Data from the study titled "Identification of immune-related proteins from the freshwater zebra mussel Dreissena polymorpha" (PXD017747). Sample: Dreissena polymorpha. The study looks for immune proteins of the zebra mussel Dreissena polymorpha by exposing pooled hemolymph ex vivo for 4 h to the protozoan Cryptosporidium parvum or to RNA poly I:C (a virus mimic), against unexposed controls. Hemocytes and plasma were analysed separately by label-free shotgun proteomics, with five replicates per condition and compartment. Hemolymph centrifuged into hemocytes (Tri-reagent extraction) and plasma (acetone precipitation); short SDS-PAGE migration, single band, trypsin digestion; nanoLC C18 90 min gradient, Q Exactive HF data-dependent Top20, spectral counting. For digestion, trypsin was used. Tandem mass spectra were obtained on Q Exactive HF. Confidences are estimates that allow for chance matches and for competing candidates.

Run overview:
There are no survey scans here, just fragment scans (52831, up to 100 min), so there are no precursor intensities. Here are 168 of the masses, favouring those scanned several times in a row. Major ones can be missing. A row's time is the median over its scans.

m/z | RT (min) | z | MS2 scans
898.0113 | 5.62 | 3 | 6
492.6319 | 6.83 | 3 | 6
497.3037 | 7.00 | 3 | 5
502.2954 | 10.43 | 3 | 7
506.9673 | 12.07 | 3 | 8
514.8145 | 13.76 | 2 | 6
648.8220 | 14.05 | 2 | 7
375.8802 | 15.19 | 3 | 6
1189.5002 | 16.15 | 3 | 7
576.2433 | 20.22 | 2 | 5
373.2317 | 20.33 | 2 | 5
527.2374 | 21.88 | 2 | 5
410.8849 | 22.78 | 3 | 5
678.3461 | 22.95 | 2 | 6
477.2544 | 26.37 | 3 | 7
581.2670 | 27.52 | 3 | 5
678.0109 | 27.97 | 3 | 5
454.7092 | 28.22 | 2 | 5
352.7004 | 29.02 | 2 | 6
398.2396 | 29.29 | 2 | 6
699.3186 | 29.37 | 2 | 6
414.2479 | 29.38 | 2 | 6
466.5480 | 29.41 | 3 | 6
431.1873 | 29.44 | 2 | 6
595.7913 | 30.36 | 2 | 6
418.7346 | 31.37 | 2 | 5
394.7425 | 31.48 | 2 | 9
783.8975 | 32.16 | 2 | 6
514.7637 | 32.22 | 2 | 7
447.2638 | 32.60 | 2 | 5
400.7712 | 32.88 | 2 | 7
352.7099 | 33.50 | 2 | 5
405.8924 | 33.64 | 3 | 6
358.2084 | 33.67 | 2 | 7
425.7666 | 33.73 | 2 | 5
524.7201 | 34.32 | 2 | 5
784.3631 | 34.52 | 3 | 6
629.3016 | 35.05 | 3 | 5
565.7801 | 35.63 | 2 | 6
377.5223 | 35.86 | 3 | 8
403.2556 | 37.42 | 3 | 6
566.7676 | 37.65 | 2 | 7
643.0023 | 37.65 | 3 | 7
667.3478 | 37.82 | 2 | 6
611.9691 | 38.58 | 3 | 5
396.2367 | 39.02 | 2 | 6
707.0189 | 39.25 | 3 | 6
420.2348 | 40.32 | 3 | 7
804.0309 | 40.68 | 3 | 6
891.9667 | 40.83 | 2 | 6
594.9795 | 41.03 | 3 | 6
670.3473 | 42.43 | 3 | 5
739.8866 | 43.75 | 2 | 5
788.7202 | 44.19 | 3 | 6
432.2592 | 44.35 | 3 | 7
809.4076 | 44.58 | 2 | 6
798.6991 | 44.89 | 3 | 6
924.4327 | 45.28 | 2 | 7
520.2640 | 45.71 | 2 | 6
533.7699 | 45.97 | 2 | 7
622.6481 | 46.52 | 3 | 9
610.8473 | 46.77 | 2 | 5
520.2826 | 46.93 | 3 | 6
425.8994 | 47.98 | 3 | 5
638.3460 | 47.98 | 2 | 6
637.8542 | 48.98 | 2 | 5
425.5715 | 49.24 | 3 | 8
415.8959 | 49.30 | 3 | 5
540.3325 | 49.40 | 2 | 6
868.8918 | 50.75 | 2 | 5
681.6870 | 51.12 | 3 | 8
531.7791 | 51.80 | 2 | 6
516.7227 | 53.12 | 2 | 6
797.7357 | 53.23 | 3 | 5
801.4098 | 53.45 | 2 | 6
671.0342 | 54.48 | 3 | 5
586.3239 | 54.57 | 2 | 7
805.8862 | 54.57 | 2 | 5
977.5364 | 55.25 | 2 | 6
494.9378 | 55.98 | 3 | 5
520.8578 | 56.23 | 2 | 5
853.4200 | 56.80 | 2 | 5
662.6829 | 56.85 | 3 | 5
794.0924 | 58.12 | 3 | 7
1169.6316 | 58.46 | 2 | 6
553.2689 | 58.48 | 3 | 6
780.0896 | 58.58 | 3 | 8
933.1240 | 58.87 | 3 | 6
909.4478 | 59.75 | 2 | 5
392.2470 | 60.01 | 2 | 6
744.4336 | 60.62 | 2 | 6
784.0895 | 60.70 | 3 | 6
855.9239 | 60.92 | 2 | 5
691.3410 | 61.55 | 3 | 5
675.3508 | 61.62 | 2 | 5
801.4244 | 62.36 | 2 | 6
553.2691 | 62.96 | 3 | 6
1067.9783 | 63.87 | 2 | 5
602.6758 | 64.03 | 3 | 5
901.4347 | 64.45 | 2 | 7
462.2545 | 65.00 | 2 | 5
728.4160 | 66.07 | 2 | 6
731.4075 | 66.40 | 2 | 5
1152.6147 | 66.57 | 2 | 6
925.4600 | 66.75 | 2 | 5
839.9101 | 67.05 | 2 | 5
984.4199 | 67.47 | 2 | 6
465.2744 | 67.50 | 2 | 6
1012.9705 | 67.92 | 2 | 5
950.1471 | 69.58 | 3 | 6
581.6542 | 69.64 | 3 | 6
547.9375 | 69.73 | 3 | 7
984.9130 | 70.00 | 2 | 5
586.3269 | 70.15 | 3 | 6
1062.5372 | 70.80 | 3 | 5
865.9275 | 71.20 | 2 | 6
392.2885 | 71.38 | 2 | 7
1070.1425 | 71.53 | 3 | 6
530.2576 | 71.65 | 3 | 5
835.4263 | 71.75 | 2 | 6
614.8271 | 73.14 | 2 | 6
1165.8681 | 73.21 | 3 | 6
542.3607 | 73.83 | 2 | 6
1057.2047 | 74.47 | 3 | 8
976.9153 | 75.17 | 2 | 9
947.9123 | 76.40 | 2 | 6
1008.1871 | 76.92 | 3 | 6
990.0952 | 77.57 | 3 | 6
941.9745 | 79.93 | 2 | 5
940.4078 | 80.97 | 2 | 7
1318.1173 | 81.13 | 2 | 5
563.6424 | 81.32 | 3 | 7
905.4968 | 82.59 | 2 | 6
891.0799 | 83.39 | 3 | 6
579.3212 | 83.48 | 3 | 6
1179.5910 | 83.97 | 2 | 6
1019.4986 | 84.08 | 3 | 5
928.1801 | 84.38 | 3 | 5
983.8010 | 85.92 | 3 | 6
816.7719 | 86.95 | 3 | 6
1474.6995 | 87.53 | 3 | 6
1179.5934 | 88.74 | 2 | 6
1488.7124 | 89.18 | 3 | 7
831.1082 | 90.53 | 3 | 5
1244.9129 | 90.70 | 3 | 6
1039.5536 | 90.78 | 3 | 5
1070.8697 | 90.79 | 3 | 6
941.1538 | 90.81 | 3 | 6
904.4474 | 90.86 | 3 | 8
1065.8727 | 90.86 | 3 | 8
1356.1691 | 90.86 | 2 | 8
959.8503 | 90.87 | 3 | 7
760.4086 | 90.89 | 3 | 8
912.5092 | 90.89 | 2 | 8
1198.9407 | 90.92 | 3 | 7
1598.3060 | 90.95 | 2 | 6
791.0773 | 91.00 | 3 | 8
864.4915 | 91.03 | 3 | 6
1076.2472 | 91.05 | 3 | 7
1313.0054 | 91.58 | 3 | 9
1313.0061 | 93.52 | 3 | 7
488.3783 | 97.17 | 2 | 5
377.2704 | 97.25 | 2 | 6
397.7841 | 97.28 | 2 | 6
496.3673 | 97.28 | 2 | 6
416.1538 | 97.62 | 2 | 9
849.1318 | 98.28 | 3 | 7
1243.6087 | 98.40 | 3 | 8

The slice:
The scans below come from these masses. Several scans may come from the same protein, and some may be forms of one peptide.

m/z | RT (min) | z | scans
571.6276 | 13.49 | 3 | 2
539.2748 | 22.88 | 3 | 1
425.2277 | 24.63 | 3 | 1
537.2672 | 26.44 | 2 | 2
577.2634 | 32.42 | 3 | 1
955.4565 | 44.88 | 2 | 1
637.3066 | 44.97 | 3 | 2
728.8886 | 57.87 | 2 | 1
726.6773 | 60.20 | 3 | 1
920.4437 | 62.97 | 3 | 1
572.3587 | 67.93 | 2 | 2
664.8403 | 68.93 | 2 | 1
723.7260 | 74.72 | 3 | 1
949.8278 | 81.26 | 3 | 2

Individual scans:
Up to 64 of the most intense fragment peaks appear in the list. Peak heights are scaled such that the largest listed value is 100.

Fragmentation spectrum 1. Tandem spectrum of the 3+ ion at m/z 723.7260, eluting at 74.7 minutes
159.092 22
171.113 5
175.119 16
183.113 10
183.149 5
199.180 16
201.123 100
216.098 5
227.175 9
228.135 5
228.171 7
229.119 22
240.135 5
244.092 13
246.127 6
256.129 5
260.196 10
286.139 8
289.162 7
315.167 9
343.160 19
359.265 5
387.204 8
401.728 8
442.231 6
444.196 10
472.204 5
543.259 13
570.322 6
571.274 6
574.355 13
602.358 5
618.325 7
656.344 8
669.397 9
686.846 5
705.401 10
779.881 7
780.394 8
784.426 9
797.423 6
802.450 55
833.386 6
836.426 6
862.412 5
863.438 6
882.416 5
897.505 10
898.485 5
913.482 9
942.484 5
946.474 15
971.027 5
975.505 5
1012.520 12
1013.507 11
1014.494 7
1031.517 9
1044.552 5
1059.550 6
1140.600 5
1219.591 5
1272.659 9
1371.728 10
Leading candidate: DLGGEVVKVDLNQPMSQVLK
Probability: 0.99
Lower-ranked matches: none close
Fragment ions: 171.113 = internal-LG; 201.123 = a2; 216.098 = internal-SQ; 228.135 = internal-LN; 228.171 = internal-VK; 229.119 = b2; 244.092 = internal-GGE; 260.196 = y2; 286.139 = b3; 315.167 = a4; 343.160 = b4; 359.265 = y3; 401.728 = y7^2; 442.231 = internal-VDLN; 472.204 = b5; 543.259 = internal-PMSQV; 570.322 = y10-H2O^2; 571.274 = b6; 574.355 = y5; 656.344 = internal-PMSQVL; 705.401 = y6; 802.450 = y7; 897.505 = b9; 913.482 = y8-NH3; 946.474 = b18-H2O^2; 971.027 = y18^2; 1012.520 = b10; 1044.552 = y9; 1140.600 = y10-NH3; 1272.659 = y11; 1371.728 = y12

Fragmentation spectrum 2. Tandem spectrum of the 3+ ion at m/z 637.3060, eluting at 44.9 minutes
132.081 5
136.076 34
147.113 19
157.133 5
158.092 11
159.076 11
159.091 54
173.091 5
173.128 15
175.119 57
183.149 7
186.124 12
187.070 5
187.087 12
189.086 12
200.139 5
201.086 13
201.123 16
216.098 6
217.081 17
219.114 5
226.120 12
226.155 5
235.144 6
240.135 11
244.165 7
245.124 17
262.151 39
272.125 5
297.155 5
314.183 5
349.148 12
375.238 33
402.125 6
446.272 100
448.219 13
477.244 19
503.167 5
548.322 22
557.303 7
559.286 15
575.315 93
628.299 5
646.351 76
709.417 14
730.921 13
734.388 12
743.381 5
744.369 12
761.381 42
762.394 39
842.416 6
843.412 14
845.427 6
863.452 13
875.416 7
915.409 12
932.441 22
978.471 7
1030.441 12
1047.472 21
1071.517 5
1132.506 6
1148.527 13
Leading candidate: KGQYVWTDGNDAEAISR
Probability: 0.99
Lower-ranked matches: none close
Fragment ions: 136.076 = imm. Y; 158.092 = y1-NH3; 159.076 = internal-DA-CO; 159.091 = imm. W; 173.091 = internal-AE-CO; 173.128 = internal-IS-CO; 175.119 = y1; 186.124 = b2; 187.070 = internal-DA; 189.086 = internal-TD-CO; 201.086 = internal-AE; 201.123 = internal-IS; 217.081 = internal-TD; 245.124 = y2-NH3; 262.151 = y2; 272.125 = internal-AEA; 297.155 = b3-NH3; 314.183 = b3; 349.148 = internal-GQY; 375.238 = y3; 402.125 = internal-DGND; 446.272 = y4; 448.219 = internal-GQYV; 477.244 = b4; 557.303 = y5-H2O; 559.286 = b5-NH3; 575.315 = y5; 646.351 = y6; 761.381 = y7; 762.394 = b6; 845.427 = b7-H2O; 875.416 = y8; 915.409 = y9-NH3; 932.441 = y9; 978.471 = b8; 1030.441 = y10-NH3; 1047.472 = y10; 1132.506 = b10-NH3; 1148.527 = y11

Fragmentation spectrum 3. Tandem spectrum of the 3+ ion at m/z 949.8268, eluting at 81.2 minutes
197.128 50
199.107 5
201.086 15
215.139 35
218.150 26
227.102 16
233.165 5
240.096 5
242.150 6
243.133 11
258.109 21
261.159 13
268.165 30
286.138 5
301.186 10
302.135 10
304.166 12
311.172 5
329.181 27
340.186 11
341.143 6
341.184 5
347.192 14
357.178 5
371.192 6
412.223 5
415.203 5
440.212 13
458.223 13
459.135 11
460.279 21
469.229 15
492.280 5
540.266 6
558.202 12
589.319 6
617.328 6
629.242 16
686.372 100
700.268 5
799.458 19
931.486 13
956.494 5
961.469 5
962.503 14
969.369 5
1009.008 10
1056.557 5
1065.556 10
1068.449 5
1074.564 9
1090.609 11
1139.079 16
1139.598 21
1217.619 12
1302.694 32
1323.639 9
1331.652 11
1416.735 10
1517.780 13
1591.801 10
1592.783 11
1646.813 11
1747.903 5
Leading candidate: ITAEGVFLEQLETNPDKYLPEIEAK
Probability: 0.99
Lower-ranked matches: none close
Fragment ions: 197.128 = b2-H2O; 199.107 = internal-PE-CO; 201.086 = internal-AE; 215.139 = b2; 218.150 = y2; 227.102 = internal-PE; 233.165 = internal-FL-CO; 240.096 = internal-EQ-H2O; 242.150 = internal-QL; 243.133 = internal-LE; 258.109 = internal-EQ; 261.159 = internal-FL; 268.165 = b3-H2O; 286.138 = internal-EGV; 302.135 = internal-TAE; 304.166 = internal-GVF; 329.181 = y3-H2O; 340.186 = internal-LPE; 341.184 = internal-PDK; 347.192 = y3; 357.178 = internal-AEGV; 371.192 = internal-LEQ; 458.223 = internal-LETN; 460.279 = y4; 469.229 = internal-PEIE; 540.266 = internal-PEIEA; 589.319 = y5; 617.328 = internal-PDKYL; 686.372 = y6; 799.458 = y7; 1009.008 = y17^2; 1056.557 = y18-H2O^2; 1065.556 = y18^2; 1090.609 = y9; 1139.079 = y19^2; 1302.694 = y11; 1416.735 = y12; 1517.780 = y13; 1646.813 = y14

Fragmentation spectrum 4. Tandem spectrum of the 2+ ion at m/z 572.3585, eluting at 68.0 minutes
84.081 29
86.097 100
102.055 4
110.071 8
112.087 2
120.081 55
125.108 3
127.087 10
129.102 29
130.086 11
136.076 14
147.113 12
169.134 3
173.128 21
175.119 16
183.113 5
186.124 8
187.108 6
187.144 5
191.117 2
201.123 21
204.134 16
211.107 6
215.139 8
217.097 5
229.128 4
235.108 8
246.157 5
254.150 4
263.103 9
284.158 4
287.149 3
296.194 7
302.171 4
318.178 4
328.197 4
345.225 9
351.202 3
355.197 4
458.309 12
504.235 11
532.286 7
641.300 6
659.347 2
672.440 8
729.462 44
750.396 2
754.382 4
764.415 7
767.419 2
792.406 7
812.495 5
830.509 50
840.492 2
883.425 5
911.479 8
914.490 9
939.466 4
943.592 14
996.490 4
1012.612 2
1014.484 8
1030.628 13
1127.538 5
Leading candidate: LSLTGTLIVAR
Probability: 0.99
Lower-ranked matches: none close
Fragment ions: 86.097 = imm. L/I; 112.087 = imm. R-NH3; 173.128 = a2; 175.119 = y1; 183.113 = b2-H2O; 187.144 = internal-LT-CO; 201.123 = b2; 215.139 = internal-LT; 229.128 = y2-NH3; 246.157 = y2; 296.194 = b3-H2O; 302.171 = internal-SLT; 328.197 = y3-NH3; 345.225 = y3; 458.309 = y4; 672.440 = y6; 729.462 = y7; 812.495 = y8-H2O; 830.509 = y8; 943.592 = y9; 1012.612 = y10-H2O; 1030.628 = y10

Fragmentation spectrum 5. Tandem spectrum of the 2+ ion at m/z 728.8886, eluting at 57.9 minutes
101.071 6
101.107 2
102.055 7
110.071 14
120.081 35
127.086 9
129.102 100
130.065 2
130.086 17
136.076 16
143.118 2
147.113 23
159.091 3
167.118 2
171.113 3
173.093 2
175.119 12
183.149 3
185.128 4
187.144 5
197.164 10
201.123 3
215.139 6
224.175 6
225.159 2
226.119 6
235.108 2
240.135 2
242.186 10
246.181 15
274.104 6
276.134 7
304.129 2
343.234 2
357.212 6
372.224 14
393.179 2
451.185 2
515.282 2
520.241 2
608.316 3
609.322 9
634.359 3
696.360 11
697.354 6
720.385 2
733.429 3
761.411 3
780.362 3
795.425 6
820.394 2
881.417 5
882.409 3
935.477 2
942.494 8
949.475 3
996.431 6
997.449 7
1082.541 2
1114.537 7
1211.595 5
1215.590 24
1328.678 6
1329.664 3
Leading candidate: KLTGDFVSSFEVK
Probability: 0.99
Lower-ranked matches: none close
Fragment ions: 101.107 = a1; 102.055 = imm. E; 120.081 = imm. F; 129.102 = y1-H2O; 130.086 = y1-NH3; 147.113 = y1; 187.144 = internal-LT-CO; 215.139 = internal-LT; 224.175 = b2-H2O; 225.159 = b2-NH3; 235.108 = internal-SF; 242.186 = b2; 246.181 = y2; 274.104 = internal-TGD; 343.234 = b3; 357.212 = y3-H2O; 451.185 = internal-SSFE; 515.282 = b5; 609.322 = y5; 696.360 = y6; 733.429 = a7; 761.411 = b7; 795.425 = y7; 935.477 = b9; 942.494 = y8; 1082.541 = b10; 1114.537 = y10; 1211.595 = b11; 1215.590 = y11; 1328.678 = y12

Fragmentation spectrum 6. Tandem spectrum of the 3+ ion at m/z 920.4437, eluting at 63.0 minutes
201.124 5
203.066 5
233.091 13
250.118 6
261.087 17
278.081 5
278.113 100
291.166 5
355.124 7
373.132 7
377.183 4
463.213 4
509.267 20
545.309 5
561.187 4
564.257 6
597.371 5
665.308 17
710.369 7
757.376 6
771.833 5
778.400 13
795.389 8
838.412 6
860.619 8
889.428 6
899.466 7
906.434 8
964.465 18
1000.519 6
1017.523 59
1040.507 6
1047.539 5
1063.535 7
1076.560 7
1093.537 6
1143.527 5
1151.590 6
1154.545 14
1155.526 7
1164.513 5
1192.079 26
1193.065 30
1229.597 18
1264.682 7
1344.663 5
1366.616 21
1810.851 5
Leading candidate: YNVPTGFGIHQAMNPDPYRGPWGGK
Probability: 0.90
Lower-ranked matches: none close
Fragment ions: 250.118 = a2; 261.087 = b2-NH3; 278.113 = b2; 377.183 = b3; 509.267 = y9^2; 757.376 = internal-PYRGPW; 1000.519 = y9-NH3; 1017.523 = y9; 1143.527 = y21^2; 1192.079 = y22^2; 1229.597 = y11; 1810.851 = y16

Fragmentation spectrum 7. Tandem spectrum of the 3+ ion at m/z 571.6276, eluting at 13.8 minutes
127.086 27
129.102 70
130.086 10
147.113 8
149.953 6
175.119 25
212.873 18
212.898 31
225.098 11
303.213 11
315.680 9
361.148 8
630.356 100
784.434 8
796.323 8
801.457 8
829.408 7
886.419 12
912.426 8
Leading candidate: not identified

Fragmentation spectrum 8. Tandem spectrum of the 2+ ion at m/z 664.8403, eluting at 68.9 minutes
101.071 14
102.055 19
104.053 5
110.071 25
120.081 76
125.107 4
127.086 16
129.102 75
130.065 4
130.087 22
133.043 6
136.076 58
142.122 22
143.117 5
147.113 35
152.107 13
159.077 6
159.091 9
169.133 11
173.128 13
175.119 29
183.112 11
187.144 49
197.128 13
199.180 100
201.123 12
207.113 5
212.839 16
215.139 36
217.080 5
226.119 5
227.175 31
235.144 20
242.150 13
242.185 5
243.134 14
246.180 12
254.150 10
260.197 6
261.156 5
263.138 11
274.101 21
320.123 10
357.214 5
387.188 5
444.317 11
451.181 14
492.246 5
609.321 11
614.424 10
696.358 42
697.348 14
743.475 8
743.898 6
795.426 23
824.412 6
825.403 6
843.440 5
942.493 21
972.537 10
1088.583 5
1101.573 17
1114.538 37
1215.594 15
Against scan 5, this peptide measures about 128.10 Da lighter. Recurring here: scan 5's y1, y2, y5, y6, y7, y8, y10 and y11. Shifted by that mass: scan 5's b3 to 215.139 (b2 here), b5 to 387.188 (b4 here).
Leading candidate: LTGDFVSSFEVK
Probability: 0.99
Lower-ranked matches: none close
Fragment ions: 102.055 = imm. E; 120.081 = imm. F; 129.102 = y1-H2O; 130.087 = y1-NH3; 147.113 = y1; 187.144 = a2; 197.128 = b2-H2O; 215.139 = b2; 246.180 = y2; 254.150 = b3-H2O; 320.123 = internal-GDF; 357.214 = y3-H2O; 387.188 = b4; 451.181 = internal-SSFE; 609.321 = y5; 696.358 = y6; 795.426 = y7; 942.493 = y8; 1114.538 = y10; 1215.594 = y11

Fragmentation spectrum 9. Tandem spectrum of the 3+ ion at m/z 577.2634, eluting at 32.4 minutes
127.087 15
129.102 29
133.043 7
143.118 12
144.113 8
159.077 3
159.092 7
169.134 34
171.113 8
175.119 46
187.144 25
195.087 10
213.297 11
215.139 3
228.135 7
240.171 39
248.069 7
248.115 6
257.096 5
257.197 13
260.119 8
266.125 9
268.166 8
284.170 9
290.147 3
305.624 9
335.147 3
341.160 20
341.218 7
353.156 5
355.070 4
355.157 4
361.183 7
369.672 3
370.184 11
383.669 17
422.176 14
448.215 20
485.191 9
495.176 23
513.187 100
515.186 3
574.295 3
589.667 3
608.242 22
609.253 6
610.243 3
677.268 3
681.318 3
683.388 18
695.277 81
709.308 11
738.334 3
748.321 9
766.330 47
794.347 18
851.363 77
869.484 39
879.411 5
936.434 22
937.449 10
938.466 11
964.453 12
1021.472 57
Leading candidate: HGASC[Carbamidomethyl]PVGLGVSC[Carbamidomethyl]SADR
Probability: 0.99
Lower-ranked matches: none close
Fragment ions: 133.043 = imm. C(cam); 143.118 = internal-GL-CO; 159.077 = internal-AS; 171.113 = internal-GL; 175.119 = y1; 195.087 = b2; 228.135 = internal-GLG; 248.069 = internal-SC[Carbamidomethyl]; 248.115 = b3-H2O; 257.096 = b5^2; 266.125 = b3; 290.147 = y2; 305.624 = b6^2; 335.147 = b4-H2O; 353.156 = b4; 355.157 = b7^2; 361.183 = y3; 383.669 = b8^2; 448.215 = y4; 485.191 = a5; 495.176 = b5-H2O; 513.187 = b5; 608.242 = y5; 610.243 = b6; 677.268 = y6-H2O; 695.277 = y6; 709.308 = b7; 738.334 = a8; 748.321 = b8-H2O; 766.330 = b8; 794.347 = y7; 851.363 = y8; 879.411 = b9; 936.434 = b10; 964.453 = y9; 1021.472 = y10

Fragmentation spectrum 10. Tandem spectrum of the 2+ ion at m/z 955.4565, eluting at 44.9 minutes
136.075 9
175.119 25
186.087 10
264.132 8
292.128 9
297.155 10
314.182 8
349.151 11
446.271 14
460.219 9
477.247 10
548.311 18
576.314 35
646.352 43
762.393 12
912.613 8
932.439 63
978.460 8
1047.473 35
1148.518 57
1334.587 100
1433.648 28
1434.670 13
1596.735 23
The same neutral mass as scan 2, in a different charge state and at about the same time. Shared peaks include scan 2's b6, b8, y1, y4, y6, y9, y10 and y11.
Leading candidate: KGQYVWTDGNDAEAISR
Probability: 0.99
Lower-ranked matches: none close
Fragment ions: 136.075 = imm. Y; 175.119 = y1; 186.087 = internal-GQ; 264.132 = internal-QY-CO; 292.128 = internal-QY; 297.155 = b3-NH3; 314.182 = b3; 349.151 = internal-GQY; 446.271 = y4; 460.219 = b4-NH3; 477.247 = b4; 576.314 = b5; 646.352 = y6; 762.393 = b6; 932.439 = y9; 978.460 = b8; 1047.473 = y10; 1148.518 = y11; 1334.587 = y12; 1433.648 = y13; 1596.735 = y14

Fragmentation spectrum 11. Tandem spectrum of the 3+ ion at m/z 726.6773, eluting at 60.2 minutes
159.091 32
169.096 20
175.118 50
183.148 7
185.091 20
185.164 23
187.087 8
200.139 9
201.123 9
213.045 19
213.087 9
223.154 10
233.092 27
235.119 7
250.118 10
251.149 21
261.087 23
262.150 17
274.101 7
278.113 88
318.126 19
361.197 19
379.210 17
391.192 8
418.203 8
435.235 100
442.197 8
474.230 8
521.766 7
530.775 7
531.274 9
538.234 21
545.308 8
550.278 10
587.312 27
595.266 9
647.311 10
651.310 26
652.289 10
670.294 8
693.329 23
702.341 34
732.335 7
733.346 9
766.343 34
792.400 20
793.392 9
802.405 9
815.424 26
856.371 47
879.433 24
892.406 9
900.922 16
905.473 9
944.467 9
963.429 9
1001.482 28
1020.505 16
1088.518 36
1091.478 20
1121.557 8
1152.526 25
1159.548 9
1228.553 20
Leading candidate: YNVPTGFGIHQAMNPDPYR selected as M+1
Probability: 0.99
Lower-ranked matches: none close
Fragment ions: 175.118 = y1; 250.118 = a2; 261.087 = b2-NH3; 278.113 = b2; 379.210 = internal-IHQ; 418.203 = y3-NH3; 435.235 = y3; 474.230 = b4; 647.311 = y5; 892.406 = y7; 900.922 = y16^2; 963.429 = y8; 1091.478 = y9; 1228.553 = y10

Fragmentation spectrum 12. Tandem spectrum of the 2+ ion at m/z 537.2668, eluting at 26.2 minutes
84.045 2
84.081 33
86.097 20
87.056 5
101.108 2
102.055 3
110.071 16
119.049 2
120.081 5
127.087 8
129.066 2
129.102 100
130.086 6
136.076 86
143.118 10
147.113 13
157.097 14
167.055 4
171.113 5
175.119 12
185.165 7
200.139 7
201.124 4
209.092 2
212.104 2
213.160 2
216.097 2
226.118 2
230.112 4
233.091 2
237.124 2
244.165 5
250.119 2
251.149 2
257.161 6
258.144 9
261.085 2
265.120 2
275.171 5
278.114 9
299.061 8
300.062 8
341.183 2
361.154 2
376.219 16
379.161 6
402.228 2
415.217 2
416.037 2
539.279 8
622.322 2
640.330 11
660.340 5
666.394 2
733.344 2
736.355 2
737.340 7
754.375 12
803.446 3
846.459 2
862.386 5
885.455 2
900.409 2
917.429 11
Leading candidate: GVYNTYTQK
Probability: 0.99
Lower-ranked matches: none close
Fragment ions: 84.045 = imm. Q-NH3; 84.081 = imm. K-NH3; 87.056 = imm. N; 101.108 = imm. K; 129.102 = a2; 130.086 = y1-NH3; 136.076 = imm. Y; 147.113 = y1; 157.097 = b2; 212.104 = internal-TQ-H2O; 216.097 = internal-NT; 230.112 = internal-TQ; 237.124 = internal-TY-CO; 250.119 = internal-YN-CO; 257.161 = y2-H2O; 258.144 = y2-NH3; 265.120 = internal-TY; 275.171 = y2; 278.114 = internal-YN; 361.154 = internal-YNT-H2O; 376.219 = y3; 379.161 = internal-YNT; 539.279 = y4; 622.322 = y5-H2O; 640.330 = y5; 736.355 = y6-H2O; 737.340 = y6-NH3; 754.375 = y6; 900.409 = y7-NH3; 917.429 = y7

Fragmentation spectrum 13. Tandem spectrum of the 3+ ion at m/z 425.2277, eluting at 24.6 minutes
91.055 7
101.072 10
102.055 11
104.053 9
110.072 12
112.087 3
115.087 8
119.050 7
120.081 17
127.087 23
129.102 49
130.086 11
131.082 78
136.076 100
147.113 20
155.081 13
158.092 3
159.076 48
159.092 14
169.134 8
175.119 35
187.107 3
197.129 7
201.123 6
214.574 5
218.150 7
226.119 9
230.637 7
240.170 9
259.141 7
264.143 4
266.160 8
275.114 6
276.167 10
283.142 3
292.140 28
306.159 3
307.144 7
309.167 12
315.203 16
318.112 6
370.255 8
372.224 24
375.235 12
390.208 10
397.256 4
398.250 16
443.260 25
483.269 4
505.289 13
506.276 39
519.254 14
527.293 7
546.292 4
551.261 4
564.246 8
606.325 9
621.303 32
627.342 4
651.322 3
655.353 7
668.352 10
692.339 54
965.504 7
Leading candidate: K[Carbamyl]HPVYYAGPAK
Probability: 0.85
Lower-ranked matches: none close
Fragment ions: 110.072 = imm. H; 129.102 = y1-H2O; 130.086 = y1-NH3; 136.076 = imm. Y; 147.113 = y1; 201.123 = y2-NH3; 218.150 = y2; 226.119 = internal-AGP; 292.140 = b2-NH3; 309.167 = b2; 315.203 = y3; 372.224 = y4; 443.260 = y5; 505.289 = b4; 606.325 = y6; 651.322 = b5-NH3; 668.352 = b5; 965.504 = y9

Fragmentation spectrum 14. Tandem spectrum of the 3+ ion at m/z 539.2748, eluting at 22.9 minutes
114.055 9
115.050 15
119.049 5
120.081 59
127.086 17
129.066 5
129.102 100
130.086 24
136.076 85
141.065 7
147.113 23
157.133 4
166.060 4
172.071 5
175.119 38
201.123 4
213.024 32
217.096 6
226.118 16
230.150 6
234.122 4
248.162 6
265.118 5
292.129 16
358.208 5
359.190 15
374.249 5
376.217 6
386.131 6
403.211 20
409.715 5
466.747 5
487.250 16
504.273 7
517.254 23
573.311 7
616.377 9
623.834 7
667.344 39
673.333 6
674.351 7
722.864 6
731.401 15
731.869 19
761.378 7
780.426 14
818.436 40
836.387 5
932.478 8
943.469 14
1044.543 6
Leading candidate: GGGSANKTYLYQQTK
Probability: 0.99
Lower-ranked matches: none close
Fragment ions: 115.050 = b2; 129.102 = y1-H2O; 130.086 = y1-NH3; 136.076 = imm. Y; 147.113 = y1; 172.071 = b3; 230.150 = y2-H2O; 248.162 = y2; 358.208 = y3-H2O; 359.190 = y3-NH3; 376.217 = y3; 487.250 = y4-NH3; 504.273 = y4; 667.344 = y5; 673.333 = b8; 722.864 = y12^2; 780.426 = y6; 836.387 = b9; 1044.543 = y8

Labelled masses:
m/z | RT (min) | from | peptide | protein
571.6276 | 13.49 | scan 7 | unassigned | -
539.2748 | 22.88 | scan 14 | GGGSANKTYLYQQTK | fumarate hydratase (A0A9D4BMM3)
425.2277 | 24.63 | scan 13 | K[Carbamyl]HPVYYAGPAK | a variant or close relative of fumarate hydratase (A0A9D4BMM3)
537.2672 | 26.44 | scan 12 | GVYNTYTQK | fumarate hydratase (A0A9D4BMM3)
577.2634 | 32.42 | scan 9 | HGASC[Carbamidomethyl]PVGLGVSC[Carbamidomethyl]SADR | fumarate hydratase (A0A9D4BMM3)
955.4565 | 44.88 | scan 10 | KGQYVWTDGNDAEAISR | fumarate hydratase (A0A9D4BMM3)
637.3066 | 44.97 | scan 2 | KGQYVWTDGNDAEAISR | fumarate hydratase (A0A9D4BMM3)
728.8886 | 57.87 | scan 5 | KLTGDFVSSFEVK | fumarate hydratase (A0A9D4BMM3)
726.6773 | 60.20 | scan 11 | YNVPTGFGIHQAMNPDPYR selected as M+1 | Uncharacterized protein (A0A9D4IDY6)
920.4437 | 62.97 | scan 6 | YNVPTGFGIHQAMNPDPYRGPWGGK | Uncharacterized protein (A0A9D4IDY6)
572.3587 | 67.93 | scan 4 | LSLTGTLIVAR | fumarate hydratase (A0A9D4BMM3)
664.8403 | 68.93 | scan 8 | LTGDFVSSFEVK | fumarate hydratase (A0A9D4BMM3)
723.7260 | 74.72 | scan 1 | DLGGEVVKVDLNQPMSQVLK | fumarate hydratase (A0A9D4BMM3)
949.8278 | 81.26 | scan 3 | ITAEGVFLEQLETNPDKYLPEIEAK | fumarate hydratase (A0A9D4BMM3)

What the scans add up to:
- Scans 1, 2, 3, 4, 5, 8, 9, 10, 12, 13 and 14: 10 peptides of fumarate hydratase (DPMN_075402, A0A9D4BMM3) or of its close relatives.
- Scans 6 and 11: 2 peptides of Uncharacterized protein (DPMN_170078, A0A9D4IDY6). These scans cover residues 11-35 of its 358 residues.